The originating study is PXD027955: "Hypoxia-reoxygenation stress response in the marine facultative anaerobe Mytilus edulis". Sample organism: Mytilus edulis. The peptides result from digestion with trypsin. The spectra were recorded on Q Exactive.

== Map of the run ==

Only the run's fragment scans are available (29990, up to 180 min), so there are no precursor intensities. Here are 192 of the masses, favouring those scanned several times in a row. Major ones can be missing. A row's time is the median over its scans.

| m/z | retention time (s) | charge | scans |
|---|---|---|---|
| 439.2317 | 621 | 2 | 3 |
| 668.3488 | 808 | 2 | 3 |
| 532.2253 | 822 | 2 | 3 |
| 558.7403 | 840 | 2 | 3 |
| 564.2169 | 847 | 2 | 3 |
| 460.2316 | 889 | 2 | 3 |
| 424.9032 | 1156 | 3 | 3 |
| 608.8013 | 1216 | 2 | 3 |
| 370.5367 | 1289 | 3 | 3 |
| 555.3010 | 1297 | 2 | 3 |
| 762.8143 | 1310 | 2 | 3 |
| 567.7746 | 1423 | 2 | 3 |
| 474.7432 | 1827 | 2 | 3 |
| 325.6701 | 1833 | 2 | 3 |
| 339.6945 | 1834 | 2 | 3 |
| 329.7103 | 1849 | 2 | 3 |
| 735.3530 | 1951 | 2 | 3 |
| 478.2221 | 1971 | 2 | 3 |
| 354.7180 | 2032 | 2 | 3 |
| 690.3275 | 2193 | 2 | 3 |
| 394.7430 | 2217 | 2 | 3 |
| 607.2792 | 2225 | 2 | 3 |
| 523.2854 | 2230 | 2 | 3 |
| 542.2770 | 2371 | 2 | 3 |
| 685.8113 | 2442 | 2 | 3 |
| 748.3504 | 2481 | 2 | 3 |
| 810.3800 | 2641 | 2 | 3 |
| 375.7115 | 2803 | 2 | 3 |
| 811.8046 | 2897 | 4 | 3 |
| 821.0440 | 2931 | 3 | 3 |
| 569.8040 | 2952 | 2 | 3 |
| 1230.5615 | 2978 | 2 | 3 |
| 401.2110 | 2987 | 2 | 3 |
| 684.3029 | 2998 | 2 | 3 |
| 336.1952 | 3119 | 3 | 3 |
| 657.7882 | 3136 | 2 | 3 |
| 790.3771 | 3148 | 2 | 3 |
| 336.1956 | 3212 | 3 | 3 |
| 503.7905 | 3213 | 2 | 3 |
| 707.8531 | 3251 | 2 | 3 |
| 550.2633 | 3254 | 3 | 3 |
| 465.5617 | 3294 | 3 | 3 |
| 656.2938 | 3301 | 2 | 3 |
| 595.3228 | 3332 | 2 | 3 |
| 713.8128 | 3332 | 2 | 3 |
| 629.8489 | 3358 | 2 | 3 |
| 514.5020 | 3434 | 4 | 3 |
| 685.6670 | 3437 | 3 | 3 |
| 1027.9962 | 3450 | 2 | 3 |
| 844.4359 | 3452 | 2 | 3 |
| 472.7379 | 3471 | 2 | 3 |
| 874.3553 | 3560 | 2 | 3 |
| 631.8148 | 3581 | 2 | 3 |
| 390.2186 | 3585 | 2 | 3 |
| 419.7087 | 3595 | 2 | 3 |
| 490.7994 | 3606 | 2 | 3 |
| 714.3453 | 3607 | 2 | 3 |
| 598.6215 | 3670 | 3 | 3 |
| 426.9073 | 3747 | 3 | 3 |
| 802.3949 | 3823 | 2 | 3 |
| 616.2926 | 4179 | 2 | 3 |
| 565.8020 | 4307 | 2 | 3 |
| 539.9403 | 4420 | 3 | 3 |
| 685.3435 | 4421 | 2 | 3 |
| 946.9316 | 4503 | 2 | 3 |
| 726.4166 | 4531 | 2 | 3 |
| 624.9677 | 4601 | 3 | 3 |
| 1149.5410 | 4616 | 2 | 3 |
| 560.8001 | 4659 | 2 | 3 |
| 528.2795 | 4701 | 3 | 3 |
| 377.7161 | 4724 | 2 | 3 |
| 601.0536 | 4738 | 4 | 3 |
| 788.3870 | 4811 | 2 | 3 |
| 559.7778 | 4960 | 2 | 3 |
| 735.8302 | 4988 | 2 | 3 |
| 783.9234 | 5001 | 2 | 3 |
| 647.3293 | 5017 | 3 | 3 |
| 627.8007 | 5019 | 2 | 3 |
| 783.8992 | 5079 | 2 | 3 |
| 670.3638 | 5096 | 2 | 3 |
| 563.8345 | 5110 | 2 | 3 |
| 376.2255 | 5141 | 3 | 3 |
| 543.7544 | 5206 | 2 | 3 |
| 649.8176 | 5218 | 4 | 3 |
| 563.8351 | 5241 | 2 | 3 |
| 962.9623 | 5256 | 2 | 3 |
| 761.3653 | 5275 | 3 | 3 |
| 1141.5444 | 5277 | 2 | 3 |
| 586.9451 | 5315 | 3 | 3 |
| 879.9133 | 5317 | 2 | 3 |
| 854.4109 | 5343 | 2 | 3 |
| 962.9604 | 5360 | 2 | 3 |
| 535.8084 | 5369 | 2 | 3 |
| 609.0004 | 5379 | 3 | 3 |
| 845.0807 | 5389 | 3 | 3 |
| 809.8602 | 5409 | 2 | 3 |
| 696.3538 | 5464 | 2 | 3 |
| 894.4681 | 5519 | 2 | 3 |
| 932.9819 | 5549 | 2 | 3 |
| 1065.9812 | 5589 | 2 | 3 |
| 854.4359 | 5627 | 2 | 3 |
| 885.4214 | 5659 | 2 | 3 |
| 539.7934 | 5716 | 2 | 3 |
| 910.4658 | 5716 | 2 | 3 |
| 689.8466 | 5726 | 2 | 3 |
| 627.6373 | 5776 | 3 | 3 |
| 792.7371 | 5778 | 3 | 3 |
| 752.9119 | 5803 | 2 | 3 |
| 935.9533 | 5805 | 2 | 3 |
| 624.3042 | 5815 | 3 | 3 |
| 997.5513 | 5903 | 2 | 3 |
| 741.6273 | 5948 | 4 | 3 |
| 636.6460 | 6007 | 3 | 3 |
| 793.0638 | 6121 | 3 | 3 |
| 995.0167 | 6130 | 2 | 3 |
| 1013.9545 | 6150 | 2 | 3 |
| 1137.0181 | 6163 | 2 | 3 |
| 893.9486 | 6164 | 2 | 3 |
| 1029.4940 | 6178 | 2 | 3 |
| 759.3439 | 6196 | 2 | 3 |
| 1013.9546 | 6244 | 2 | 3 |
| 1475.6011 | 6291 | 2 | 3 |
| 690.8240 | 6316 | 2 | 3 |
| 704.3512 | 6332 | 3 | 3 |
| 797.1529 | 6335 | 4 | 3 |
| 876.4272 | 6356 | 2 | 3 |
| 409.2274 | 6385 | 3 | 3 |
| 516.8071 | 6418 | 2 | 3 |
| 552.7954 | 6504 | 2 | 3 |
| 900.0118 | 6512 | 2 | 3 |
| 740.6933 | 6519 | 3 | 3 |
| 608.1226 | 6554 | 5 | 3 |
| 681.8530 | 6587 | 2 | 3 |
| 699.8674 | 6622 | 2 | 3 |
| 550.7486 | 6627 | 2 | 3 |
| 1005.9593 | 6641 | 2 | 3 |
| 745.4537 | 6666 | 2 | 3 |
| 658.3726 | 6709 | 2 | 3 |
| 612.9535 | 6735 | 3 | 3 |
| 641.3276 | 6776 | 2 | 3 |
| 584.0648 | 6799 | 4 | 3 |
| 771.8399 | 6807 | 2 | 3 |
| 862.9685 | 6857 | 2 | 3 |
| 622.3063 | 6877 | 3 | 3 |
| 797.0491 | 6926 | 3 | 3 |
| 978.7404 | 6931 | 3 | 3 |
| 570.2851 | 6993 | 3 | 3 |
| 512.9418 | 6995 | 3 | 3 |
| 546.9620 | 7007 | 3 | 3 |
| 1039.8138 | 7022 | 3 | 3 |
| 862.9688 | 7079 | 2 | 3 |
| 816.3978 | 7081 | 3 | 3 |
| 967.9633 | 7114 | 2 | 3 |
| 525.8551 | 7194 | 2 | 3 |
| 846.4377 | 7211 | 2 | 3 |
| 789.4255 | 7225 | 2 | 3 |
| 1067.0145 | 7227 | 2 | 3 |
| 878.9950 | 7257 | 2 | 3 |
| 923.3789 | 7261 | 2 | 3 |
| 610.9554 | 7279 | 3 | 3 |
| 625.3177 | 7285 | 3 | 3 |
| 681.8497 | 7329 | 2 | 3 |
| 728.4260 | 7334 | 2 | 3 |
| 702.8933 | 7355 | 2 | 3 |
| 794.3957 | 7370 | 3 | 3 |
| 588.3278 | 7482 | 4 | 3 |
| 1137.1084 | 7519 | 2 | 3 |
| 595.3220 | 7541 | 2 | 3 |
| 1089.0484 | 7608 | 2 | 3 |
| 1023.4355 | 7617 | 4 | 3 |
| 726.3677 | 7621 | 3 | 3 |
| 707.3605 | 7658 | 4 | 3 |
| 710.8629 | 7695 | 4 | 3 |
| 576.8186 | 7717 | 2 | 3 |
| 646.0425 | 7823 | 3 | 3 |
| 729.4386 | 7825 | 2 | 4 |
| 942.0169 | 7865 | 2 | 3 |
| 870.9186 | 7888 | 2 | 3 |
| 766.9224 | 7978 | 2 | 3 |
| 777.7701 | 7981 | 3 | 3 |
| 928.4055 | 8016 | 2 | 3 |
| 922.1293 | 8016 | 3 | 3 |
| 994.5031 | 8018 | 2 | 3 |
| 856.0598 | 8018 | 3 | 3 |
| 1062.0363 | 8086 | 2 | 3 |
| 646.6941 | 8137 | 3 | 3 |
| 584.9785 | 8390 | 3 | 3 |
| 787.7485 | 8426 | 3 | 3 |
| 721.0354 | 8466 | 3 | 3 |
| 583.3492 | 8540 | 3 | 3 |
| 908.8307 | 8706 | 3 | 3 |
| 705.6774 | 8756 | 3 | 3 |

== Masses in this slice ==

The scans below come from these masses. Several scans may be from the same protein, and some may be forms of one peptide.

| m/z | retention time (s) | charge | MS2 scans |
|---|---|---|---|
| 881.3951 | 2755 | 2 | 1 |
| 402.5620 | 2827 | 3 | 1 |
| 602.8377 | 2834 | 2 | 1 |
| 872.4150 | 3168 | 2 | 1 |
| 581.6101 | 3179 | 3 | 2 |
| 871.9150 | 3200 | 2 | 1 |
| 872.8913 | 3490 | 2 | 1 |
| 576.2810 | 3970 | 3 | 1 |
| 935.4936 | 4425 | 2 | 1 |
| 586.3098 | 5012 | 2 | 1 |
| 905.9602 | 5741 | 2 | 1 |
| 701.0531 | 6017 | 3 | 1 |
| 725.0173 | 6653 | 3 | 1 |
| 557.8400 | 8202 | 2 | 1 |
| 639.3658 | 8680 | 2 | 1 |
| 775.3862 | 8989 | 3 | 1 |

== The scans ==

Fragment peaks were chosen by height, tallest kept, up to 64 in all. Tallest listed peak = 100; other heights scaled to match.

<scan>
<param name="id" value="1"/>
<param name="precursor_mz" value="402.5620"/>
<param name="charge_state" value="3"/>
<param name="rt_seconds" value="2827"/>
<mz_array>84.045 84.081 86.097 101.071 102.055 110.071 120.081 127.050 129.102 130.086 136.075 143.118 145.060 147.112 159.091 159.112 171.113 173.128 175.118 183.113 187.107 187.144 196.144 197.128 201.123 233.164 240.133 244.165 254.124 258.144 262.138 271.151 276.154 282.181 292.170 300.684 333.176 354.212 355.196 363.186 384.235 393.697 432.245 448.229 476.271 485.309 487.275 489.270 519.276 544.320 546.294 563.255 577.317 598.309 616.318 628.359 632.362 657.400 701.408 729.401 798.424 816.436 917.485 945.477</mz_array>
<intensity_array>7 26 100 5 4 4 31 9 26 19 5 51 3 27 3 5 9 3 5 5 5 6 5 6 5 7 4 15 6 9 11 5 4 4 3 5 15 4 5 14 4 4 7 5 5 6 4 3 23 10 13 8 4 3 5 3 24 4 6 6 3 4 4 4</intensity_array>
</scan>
Annotation:
mz,ion
147.112,y1
276.154,y2
363.186,y3
476.271,y4
577.317,y5
489.270,y8^2
546.294,y9^2
384.235,b3
628.359,b5
729.401,b6
129.102,y1-H2O
130.086,y1-NH3
258.144,y2-H2O
701.408,a6
84.045,imm(E-H2O)
84.081,imm(K-NH3)
86.097,imm(L/I)
102.055,imm(E)
120.081,imm(F)
Possible peptides:
1. LNRPFTLSEK selected as M+1 (0.99)

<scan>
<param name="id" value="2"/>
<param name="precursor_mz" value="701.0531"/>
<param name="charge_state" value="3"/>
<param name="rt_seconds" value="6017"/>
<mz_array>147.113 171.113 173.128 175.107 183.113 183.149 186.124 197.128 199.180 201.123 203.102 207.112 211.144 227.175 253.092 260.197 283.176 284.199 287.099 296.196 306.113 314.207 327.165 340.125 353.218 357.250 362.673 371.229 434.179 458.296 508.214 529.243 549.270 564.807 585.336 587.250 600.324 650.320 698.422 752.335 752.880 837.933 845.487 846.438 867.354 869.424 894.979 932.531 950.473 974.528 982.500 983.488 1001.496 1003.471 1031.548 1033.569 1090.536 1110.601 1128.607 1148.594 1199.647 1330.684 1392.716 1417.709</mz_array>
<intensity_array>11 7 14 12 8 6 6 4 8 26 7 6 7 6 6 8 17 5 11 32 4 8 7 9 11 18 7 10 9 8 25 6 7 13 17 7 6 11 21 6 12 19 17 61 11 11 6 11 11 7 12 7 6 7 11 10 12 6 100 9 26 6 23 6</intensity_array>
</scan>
Annotation:
mz,ion
147.113,y1
260.197,y2
549.270,y4
650.320,y5
846.438,y7
974.528,y8
1031.548,y9
1128.607,y10
564.807,y10^2
1199.647,y11
600.324,y11^2
1330.684,y12
1417.709,y13
752.880,y14^2
837.933,y16^2
201.123,b2
314.207,b3
371.229,y3-H2O
1110.601,y10-H2O
183.113,b2-H2O
296.196,b3-H2O
173.128,a2
171.113,int LG
186.124,int GK
197.128,int PV
199.180,int LL-CO
227.175,int LL
283.176,int PGK
284.199,int LLG
306.113,int SSM
587.250,int PVTC(cam)E
Possible peptides:
1. ISLLGLSSMAPGKPVTC(cam)EIK (0.99)

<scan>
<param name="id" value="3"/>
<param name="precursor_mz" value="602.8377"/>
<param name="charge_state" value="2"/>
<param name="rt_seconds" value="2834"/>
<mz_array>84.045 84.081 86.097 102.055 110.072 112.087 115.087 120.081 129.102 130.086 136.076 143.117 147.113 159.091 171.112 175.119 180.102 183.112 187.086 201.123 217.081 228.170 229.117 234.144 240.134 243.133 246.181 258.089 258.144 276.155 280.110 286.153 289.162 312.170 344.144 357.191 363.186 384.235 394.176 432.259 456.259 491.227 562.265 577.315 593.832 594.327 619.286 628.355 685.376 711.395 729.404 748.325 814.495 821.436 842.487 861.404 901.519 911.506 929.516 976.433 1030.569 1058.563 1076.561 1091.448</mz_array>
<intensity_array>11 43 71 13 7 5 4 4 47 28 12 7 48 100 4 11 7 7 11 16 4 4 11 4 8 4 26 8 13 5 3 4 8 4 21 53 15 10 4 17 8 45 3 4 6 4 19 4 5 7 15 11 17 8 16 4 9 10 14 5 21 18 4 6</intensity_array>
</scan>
Annotation:
mz,ion
147.113,y1
276.155,y2
363.186,y3
577.315,y5
289.162,y5^2
821.436,y7
384.235,b3
628.355,b5
729.404,b6
842.487,b7
929.516,b8
1058.563,b9
129.102,y1-H2O
130.086,y1-NH3
258.144,y2-H2O
711.395,b6-H2O
911.506,b8-H2O
456.259,b8-H2O^2
814.495,a7
901.519,a8
1030.569,a9
593.832,precursor-H2O^2
594.327,precursor-NH3^2
84.045,imm(E-H2O)
84.081,imm(K-NH3)
86.097,imm(L/I)
102.055,imm(E)
112.087,imm(R-NH3)
120.081,imm(F)
Possible peptides:
1. LNRPFTLSEK (0.99)

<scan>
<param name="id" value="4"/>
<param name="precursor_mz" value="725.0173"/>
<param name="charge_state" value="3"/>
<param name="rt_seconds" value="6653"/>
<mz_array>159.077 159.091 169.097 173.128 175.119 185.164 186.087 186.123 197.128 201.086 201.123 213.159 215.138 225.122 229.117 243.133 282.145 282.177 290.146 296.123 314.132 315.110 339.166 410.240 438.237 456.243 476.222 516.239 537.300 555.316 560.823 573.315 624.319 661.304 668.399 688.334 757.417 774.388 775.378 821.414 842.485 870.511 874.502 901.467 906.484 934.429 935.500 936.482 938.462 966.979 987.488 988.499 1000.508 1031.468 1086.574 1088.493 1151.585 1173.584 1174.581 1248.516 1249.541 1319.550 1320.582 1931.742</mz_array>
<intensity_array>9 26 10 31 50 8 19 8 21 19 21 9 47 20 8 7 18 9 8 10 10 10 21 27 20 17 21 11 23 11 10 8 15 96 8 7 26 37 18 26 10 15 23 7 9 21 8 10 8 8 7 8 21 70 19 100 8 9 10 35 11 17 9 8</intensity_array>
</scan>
Annotation:
mz,ion
175.119,y1
290.146,y2
476.222,y3
661.304,y5
774.388,y6
934.429,y7
1031.468,y8
516.239,y8^2
1088.493,y9
1248.516,y10
1319.550,y11
243.133,b2
456.243,b5
555.316,b6
668.399,b7
225.122,b2-H2O
282.145,b3-H2O
339.166,b4-H2O
438.237,b5-H2O
537.300,b6-H2O
215.138,a2
185.164,int VL-CO
186.087,int AN
213.159,int VL
315.110,int C(cam)GP
159.091,imm(W)
Possible peptides:
1. EIGGVVLANAC(cam)GPC(cam)IGQWDR selected as M+1 (0.98)

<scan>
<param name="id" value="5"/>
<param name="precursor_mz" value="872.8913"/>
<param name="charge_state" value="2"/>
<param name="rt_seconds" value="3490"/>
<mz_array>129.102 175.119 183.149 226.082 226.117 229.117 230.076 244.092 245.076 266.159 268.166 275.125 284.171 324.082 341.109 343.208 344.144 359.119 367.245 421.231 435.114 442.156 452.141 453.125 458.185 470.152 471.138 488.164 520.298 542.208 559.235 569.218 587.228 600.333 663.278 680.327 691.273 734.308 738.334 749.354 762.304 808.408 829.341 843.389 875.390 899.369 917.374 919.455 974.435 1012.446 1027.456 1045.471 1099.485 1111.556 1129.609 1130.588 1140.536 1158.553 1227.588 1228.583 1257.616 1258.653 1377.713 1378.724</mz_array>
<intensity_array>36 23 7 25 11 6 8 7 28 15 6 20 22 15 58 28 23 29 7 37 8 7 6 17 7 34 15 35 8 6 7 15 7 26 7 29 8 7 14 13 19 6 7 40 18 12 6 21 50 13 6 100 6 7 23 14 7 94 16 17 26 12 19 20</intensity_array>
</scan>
Annotation:
mz,ion
284.171,y2
421.231,y3
520.298,y4
680.327,y5
843.389,y6
974.435,y7
1045.471,y8
1158.553,y9
1257.616,y10
244.092,b2
359.119,b3
488.164,b4
587.228,b5
129.102,y1-H2O
266.159,y2-H2O
226.082,b2-H2O
341.109,b3-H2O
470.152,b4-H2O
471.138,b4-NH3
569.218,b5-H2O
559.235,a5
229.117,int EV
230.076,int ND
245.076,int DE
275.125,int HH
344.144,int DEV
458.185,int NDEV
Possible peptides:
1. ENDEVIAMYC(cam)VHHK (0.99)

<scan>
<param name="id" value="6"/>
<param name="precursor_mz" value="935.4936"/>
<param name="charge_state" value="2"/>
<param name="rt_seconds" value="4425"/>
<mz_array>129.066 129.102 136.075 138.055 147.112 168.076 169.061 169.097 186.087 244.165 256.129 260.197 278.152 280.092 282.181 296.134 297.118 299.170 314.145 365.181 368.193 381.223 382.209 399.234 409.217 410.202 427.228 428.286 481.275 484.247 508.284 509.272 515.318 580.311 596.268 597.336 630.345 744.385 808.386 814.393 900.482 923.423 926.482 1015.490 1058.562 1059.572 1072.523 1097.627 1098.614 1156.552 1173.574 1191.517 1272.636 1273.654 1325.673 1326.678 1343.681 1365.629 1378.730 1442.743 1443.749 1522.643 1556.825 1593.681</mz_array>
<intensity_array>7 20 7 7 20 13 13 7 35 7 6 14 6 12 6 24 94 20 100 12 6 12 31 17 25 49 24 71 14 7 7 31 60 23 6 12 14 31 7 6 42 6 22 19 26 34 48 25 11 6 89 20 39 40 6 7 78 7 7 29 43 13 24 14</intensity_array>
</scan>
Annotation: nothing assigned
Possible peptides: no peptide assigned
Some peaks fit a peptide that may have been co-isolated: QGQIVAVTGDGVNDSPALK (2+), giving y1 147.112, b2 186.087, y2 260.197, b3 314.145, b4 427.228, y4 428.286, y5 515.318, b6 597.336, y6 630.345, y7 744.385, y9 900.482, y11 1072.523, y12 1173.574, y13 1272.636, y14 1343.681, y15 1442.743

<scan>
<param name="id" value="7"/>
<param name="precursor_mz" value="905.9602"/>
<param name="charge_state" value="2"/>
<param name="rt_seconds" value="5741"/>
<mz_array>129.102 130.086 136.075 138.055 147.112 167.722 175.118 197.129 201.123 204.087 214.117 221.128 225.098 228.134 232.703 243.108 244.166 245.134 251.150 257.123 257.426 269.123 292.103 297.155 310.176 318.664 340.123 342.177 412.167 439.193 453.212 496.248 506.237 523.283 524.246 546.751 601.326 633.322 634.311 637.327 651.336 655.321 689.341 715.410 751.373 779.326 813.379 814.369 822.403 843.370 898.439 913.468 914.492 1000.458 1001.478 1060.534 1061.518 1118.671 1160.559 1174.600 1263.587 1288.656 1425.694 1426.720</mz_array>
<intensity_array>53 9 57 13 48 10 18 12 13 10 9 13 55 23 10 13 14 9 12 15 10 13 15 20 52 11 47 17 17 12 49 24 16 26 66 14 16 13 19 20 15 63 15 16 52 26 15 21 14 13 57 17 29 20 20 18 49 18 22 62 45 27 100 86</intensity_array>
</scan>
Annotation:
mz,ion
147.112,y1
310.176,y2
523.283,y4
651.336,y5
913.468,y7
1060.534,y8
1174.600,y9
225.098,b2
340.123,b3
453.212,b4
524.246,b5
637.327,b6
751.373,b7
898.439,b8
1061.518,b9
1160.559,b10
1288.656,b11
129.102,y1-H2O
130.086,y1-NH3
634.311,y5-NH3
506.237,b5-H2O
496.248,a5
214.117,int NV
228.134,int LN
243.108,int QN
342.177,int VQN
136.075,imm(Y)
Possible peptides:
1. HSDIALNFYVQNVYK (0.99)

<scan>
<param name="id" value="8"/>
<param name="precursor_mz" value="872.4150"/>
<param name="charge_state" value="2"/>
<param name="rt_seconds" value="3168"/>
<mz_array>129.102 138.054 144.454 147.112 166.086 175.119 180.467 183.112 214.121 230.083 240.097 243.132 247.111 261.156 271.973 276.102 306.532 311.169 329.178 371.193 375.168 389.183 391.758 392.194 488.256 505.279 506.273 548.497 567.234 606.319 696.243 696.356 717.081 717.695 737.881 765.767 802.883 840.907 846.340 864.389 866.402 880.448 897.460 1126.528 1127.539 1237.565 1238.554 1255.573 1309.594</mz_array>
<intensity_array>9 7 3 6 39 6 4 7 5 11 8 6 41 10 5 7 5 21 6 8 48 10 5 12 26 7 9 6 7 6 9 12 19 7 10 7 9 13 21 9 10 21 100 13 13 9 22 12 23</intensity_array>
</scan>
Annotation:
mz,ion
147.112,y1
261.156,y2
392.194,y3
505.279,y4
897.460,y8
1126.528,y11
1255.573,y12
247.111,b2
375.168,b3
488.256,b4
1238.554,b12
129.102,y1-H2O
1237.565,y12-H2O
183.112,b2-CH4SO
311.169,b3-CH4SO
243.132,int LE
276.102,int M(ox)Q
371.193,int QLE
389.183,int M(ox)QL
506.273,int PGHTI
1127.539,y11 isotope
Possible peptides:
1. VM(ox)QLEGGDPGHTIMNK selected as M+1 (0.99)

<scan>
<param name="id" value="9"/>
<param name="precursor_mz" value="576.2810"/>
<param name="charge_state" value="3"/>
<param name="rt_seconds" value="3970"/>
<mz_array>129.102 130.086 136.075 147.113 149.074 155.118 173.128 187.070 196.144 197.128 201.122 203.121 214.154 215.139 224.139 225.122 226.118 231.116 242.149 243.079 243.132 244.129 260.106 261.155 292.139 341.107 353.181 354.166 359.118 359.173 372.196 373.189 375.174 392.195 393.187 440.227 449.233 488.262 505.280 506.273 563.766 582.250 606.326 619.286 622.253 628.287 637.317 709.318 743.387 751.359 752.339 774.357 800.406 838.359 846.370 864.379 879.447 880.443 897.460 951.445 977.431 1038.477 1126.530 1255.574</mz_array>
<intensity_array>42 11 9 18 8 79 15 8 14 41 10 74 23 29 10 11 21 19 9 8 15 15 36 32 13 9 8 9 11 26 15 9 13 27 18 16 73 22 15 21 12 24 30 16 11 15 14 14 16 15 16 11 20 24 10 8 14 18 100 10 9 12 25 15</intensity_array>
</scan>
Annotation:
mz,ion
147.113,y1
261.155,y2
392.195,y3
505.280,y4
606.326,y5
743.387,y6
372.196,y6^2
800.406,y7
897.460,y8
449.233,y8^2
1126.530,y11
563.766,y11^2
1255.574,y12
628.287,y12^2
231.116,b2
359.173,b3
129.102,y1-H2O
130.086,y1-NH3
244.129,y2-NH3
879.447,y8-H2O
440.227,y8-H2O^2
619.286,y12-H2O^2
203.121,a2
187.070,int EG
197.128,int TI-H2O
214.154,int QL-CO
215.139,int TI
225.122,int LE-H2O
242.149,int QL
243.132,int LE
260.106,int MQ
292.139,int PGH
359.118,int EGGD
373.189,int MQL
393.187,int PGHT
506.273,int PGHTI
Possible peptides:
1. VMQLEGGDPGHTIMNK (0.99)

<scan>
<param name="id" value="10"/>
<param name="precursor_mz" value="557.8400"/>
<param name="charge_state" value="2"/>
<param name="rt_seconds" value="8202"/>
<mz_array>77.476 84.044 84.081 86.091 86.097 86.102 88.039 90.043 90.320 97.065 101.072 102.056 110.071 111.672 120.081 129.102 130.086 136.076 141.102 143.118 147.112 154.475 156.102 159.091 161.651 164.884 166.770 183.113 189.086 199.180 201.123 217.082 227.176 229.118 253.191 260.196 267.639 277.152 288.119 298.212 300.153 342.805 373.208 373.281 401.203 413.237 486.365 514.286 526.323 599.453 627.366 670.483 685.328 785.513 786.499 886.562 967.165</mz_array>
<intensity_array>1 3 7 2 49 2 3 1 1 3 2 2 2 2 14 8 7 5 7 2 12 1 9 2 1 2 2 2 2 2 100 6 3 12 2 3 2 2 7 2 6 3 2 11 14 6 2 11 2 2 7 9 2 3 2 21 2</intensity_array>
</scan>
Annotation:
mz,ion
147.112,y1
260.196,y2
373.281,y3
486.365,y4
599.453,y5
670.483,y6
785.513,y7
886.562,y8
229.118,b2
129.102,y1-H2O
130.086,y1-NH3
88.039,a1
201.123,a2
189.086,int TD-CO
199.180,int LI-CO
217.082,int TD
227.176,int LI
288.119,int TDA
298.212,int ALI
300.153,int DAL
401.203,int ITDA
413.237,int DALI
84.081,imm(K-NH3)
86.097,imm(L/I)
Possible peptides:
1. DITDALILIK (0.99)

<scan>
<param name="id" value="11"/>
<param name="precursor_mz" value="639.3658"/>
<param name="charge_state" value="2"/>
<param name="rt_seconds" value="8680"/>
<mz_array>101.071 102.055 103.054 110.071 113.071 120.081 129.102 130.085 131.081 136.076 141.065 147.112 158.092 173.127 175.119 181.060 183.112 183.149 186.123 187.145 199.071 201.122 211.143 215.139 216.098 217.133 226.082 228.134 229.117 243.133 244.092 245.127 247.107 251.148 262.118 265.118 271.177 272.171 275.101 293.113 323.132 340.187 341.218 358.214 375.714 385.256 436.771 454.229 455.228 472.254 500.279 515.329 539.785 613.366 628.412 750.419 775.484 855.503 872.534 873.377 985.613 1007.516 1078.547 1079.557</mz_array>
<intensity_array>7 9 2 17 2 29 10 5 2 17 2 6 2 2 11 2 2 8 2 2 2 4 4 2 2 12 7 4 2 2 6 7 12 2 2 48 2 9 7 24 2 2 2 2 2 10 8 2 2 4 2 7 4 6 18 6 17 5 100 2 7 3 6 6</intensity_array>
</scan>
Annotation:
mz,ion
175.119,y1
515.329,y4
628.412,y5
775.484,y6
872.534,y7
436.771,y7^2
985.613,y8
293.113,b2
158.092,y1-NH3
271.177,y2-NH3
855.503,y7-NH3
275.101,b2-H2O
102.055,a1
265.118,a2
183.149,int IP-CO
211.143,int IP
217.133,int PF-CO
228.134,int LN
245.127,int PF
341.218,int LNL
358.214,int IPF
472.254,int PFLN
120.081,imm(F)
136.076,imm(Y)
Possible peptides:
1. EYIPFLNLLR (0.99)

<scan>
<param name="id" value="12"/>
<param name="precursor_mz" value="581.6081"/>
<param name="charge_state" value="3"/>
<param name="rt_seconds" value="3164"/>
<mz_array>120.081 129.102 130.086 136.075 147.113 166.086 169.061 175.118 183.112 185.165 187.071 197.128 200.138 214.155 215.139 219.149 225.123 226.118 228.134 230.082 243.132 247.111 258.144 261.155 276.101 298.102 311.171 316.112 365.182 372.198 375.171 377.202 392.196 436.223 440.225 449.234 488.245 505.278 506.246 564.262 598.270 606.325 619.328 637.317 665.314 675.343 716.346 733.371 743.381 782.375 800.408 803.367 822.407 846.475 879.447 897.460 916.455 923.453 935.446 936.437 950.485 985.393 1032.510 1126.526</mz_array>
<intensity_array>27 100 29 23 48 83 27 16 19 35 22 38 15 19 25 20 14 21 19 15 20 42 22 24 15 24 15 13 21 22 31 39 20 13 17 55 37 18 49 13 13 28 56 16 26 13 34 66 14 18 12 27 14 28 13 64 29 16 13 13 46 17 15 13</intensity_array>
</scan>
Compared with scan 9, this peptide measures about 15.98 Da heavier. The peaks in common include that scan's y4, y5, y6, y6^2, y7, y8, y8^2 and y11.
Annotation:
mz,ion
147.113,y1
261.155,y2
392.196,y3
505.278,y4
606.325,y5
743.381,y6
372.198,y6^2
800.408,y7
897.460,y8
449.234,y8^2
1126.526,y11
247.111,b2
375.171,b3
129.102,y1-H2O
130.086,y1-NH3
879.447,y8-H2O
440.225,y8-H2O^2
183.112,b2-CH4SO
311.171,b3-CH4SO
936.437,b10-CH4SO
637.317,int PGHTIM
Possible peptides:
1. VM(ox)QLEGGDPGHTIMNK (0.90)

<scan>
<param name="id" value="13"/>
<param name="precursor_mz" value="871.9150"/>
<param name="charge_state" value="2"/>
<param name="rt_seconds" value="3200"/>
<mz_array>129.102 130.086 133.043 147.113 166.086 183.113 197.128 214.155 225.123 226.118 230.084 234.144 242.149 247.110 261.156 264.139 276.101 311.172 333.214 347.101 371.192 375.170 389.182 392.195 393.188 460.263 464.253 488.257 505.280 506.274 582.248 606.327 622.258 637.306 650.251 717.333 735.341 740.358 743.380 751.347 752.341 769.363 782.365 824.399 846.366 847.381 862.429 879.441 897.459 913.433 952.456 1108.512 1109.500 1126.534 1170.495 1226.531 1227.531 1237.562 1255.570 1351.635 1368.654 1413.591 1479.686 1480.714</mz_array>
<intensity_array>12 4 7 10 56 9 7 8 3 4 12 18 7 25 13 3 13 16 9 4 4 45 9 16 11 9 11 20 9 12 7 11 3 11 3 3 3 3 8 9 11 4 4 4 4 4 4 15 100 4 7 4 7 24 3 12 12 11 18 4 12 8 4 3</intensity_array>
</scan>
The same neutral mass as scan 12, in a different charge state. The peaks in common include that scan's y1, y2, y3, y4, y5, y6, y8 and y11.
Annotation:
mz,ion
147.113,y1
261.156,y2
392.195,y3
505.280,y4
606.327,y5
743.380,y6
897.459,y8
1126.534,y11
1255.570,y12
1368.654,y13
247.110,b2
375.170,b3
488.257,b4
846.366,b8
1351.635,b13
129.102,y1-H2O
130.086,y1-NH3
879.441,y8-H2O
1108.512,y11-H2O
1109.500,y11-NH3
1237.562,y12-H2O
1479.686,y14-NH3
183.113,b2-CH4SO
311.172,b3-CH4SO
782.365,b8-CH4SO
214.155,int QL-CO
242.149,int QL
276.101,int M(ox)Q
371.192,int QLE
389.182,int M(ox)QL
393.188,int PGHT
506.274,int PGHTI
Possible peptides:
1. VM(ox)QLEGGDPGHTIMNK (0.99)

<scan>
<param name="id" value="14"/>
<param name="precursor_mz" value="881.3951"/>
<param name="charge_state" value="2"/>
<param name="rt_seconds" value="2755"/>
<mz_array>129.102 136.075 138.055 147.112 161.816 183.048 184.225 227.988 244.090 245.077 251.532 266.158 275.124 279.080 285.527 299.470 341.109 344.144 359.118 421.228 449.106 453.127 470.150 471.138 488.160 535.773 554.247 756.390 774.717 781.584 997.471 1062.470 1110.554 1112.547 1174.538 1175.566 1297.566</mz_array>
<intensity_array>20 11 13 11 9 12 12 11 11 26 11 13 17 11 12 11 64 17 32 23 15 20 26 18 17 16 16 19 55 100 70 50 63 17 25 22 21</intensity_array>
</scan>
Annotation:
mz,ion
147.112,y1
421.228,y3
1174.538,y9
244.090,b2
359.118,b3
488.160,b4
129.102,y1-H2O
266.158,y2-H2O
341.109,b3-H2O
470.150,b4-H2O
471.138,b4-NH3
344.144,int DEV
136.075,imm(Y)
Possible peptides:
1. ENDEVIAM(ox)YC(cam)VHHK selected as M+1 (0.90)

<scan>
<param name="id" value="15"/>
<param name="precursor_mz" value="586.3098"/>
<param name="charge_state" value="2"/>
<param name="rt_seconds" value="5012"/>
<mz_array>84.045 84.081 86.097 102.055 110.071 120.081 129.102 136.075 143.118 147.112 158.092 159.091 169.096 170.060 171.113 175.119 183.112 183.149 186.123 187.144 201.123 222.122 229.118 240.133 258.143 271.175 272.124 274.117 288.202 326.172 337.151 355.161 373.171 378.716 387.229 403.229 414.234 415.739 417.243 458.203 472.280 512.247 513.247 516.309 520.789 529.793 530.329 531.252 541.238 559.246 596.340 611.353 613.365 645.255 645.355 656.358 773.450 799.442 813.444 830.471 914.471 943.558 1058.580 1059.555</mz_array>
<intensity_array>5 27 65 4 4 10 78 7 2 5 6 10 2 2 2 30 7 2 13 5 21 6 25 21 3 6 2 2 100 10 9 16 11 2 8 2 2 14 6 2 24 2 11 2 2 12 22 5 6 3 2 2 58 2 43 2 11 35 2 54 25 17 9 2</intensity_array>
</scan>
Annotation:
mz,ion
175.119,y1
288.202,y2
403.229,y3
516.309,y4
613.365,y5
799.442,y6
914.471,y7
258.143,b2
373.171,b3
559.246,b4
158.092,y1-NH3
271.175,y2-NH3
596.340,y5-NH3
240.133,b2-H2O
355.161,b3-H2O
541.238,b4-H2O
102.055,a1
531.252,a4
326.172,int PLD
512.247,int DWPL
84.045,imm(E-H2O)
84.081,imm(K-NH3)
86.097,imm(L/I)
159.091,imm(W)
Possible peptides:
1. EKDWPLDIR (0.99)
Looks chimeric with: LDLGKDLEIR (2+), giving b2 229.118, y3 417.243, y4 530.329, y5 645.355, y6 773.450, y7 830.471, y8 943.558, y9 1058.580

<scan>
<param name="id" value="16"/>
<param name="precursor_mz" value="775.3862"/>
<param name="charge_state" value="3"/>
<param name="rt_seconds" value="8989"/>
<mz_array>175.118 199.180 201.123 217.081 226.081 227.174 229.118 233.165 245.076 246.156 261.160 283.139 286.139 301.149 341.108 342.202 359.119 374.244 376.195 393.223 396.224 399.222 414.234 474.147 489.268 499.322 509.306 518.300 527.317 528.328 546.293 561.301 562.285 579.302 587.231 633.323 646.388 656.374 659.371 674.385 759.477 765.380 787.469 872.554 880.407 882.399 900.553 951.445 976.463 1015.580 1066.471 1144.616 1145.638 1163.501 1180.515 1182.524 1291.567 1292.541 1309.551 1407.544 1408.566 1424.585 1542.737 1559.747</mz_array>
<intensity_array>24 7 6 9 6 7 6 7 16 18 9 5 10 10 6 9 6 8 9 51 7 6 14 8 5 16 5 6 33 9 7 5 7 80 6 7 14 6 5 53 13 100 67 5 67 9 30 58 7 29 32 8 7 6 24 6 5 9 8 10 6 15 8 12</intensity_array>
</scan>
Annotation:
mz,ion
175.118,y1
246.156,y2
393.223,y3
579.302,y4
765.380,y5
880.407,y6
951.445,y7
1066.471,y8
1180.515,y9
1309.551,y10
1424.585,y11
301.149,b3
414.234,b4
527.317,b5
674.385,b6
787.469,b7
900.553,b8
1015.580,b9
1144.616,b10
1559.747,b14
376.195,y3-NH3
1407.544,y11-NH3
283.139,b3-H2O
396.224,b4-H2O
509.306,b5-H2O
656.374,b6-H2O
1542.737,b14-NH3
499.322,a5
646.388,a6
759.477,a7
872.554,a8
199.180,int LL-CO
201.123,int DL-CO
217.081,int DE-CO
227.174,int LL
229.118,int DL
233.165,int LF-CO
245.076,int DE
261.160,int LF
286.139,int GDL
341.108,int DEN-H2O
342.202,int DLL
359.119,int DEN
374.244,int LLF
399.222,int GDLL
474.147,int DEND
489.268,int DLLF
Possible peptides:
1. KGDLLFLLDENDADWWFAR (0.99)

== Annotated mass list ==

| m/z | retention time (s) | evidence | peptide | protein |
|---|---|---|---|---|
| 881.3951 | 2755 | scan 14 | ENDEVIAM(ox)YC(cam)VHHK selected as M+1 | UspA domain-containing protein (A0A8S3UYX3) |
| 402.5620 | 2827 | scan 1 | LNRPFTLSEK selected as M+1 | Aconitate hydratase, mitochondrial (A0A8S3SJQ9) |
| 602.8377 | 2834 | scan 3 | LNRPFTLSEK | Aconitate hydratase, mitochondrial (A0A8S3SJQ9) |
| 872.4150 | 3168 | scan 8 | VM(ox)QLEGGDPGHTIMNK selected as M+1 | UspA domain-containing protein (A0A8S3UYX3) |
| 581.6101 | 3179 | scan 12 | VM(ox)QLEGGDPGHTIMNK | UspA domain-containing protein (A0A8S3UYX3) |
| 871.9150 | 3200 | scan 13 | VM(ox)QLEGGDPGHTIMNK | UspA domain-containing protein (A0A8S3UYX3) |
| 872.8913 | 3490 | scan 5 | ENDEVIAMYC(cam)VHHK | UspA domain-containing protein (A0A8S3UYX3) |
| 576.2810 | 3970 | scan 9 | VMQLEGGDPGHTIMNK | UspA domain-containing protein (A0A8S3UYX3) |
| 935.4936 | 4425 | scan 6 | unknown | - |
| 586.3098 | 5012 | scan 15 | EKDWPLDIR | Aconitate hydratase, mitochondrial (A0A8S3SJQ9) |
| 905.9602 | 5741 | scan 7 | HSDIALNFYVQNVYK | UspA domain-containing protein (A0A8S3UYX3) |
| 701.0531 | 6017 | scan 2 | ISLLGLSSMAPGKPVTC(cam)EIK | Aconitate hydratase, mitochondrial (A0A8S3SJQ9) |
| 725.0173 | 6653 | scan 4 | EIGGVVLANAC(cam)GPC(cam)IGQWDR selected as M+1 | Aconitate hydratase, mitochondrial (A0A8S3SJQ9) |
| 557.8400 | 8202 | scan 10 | DITDALILIK | Aconitate hydratase, mitochondrial (A0A8S3SJQ9) |
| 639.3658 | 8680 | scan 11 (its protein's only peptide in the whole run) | EYIPFLNLLR | Elongator complex protein 1 (A0A8S3U6R8) (rests on one peptide) |
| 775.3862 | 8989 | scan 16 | KGDLLFLLDENDADWWFAR | Tyrosine-protein kinase (A0A8S3Q462) |

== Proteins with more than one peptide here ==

- Scans 1, 2, 3, 4, 10 and 15: 5 peptides of Aconitate hydratase, mitochondrial (MEDL_32490, A0A8S3SJQ9). These scans cover residues 62-71, 297-305, 365-384, 505-514 and 651-670 of its 707 residues.
- Scans 5, 7, 8, 9, 12, 13 and 14: 3 peptides of UspA domain-containing protein (MEDL_60916, A0A8S3UYX3). These scans cover residues 21-49 and 97-112 of its 156 residues.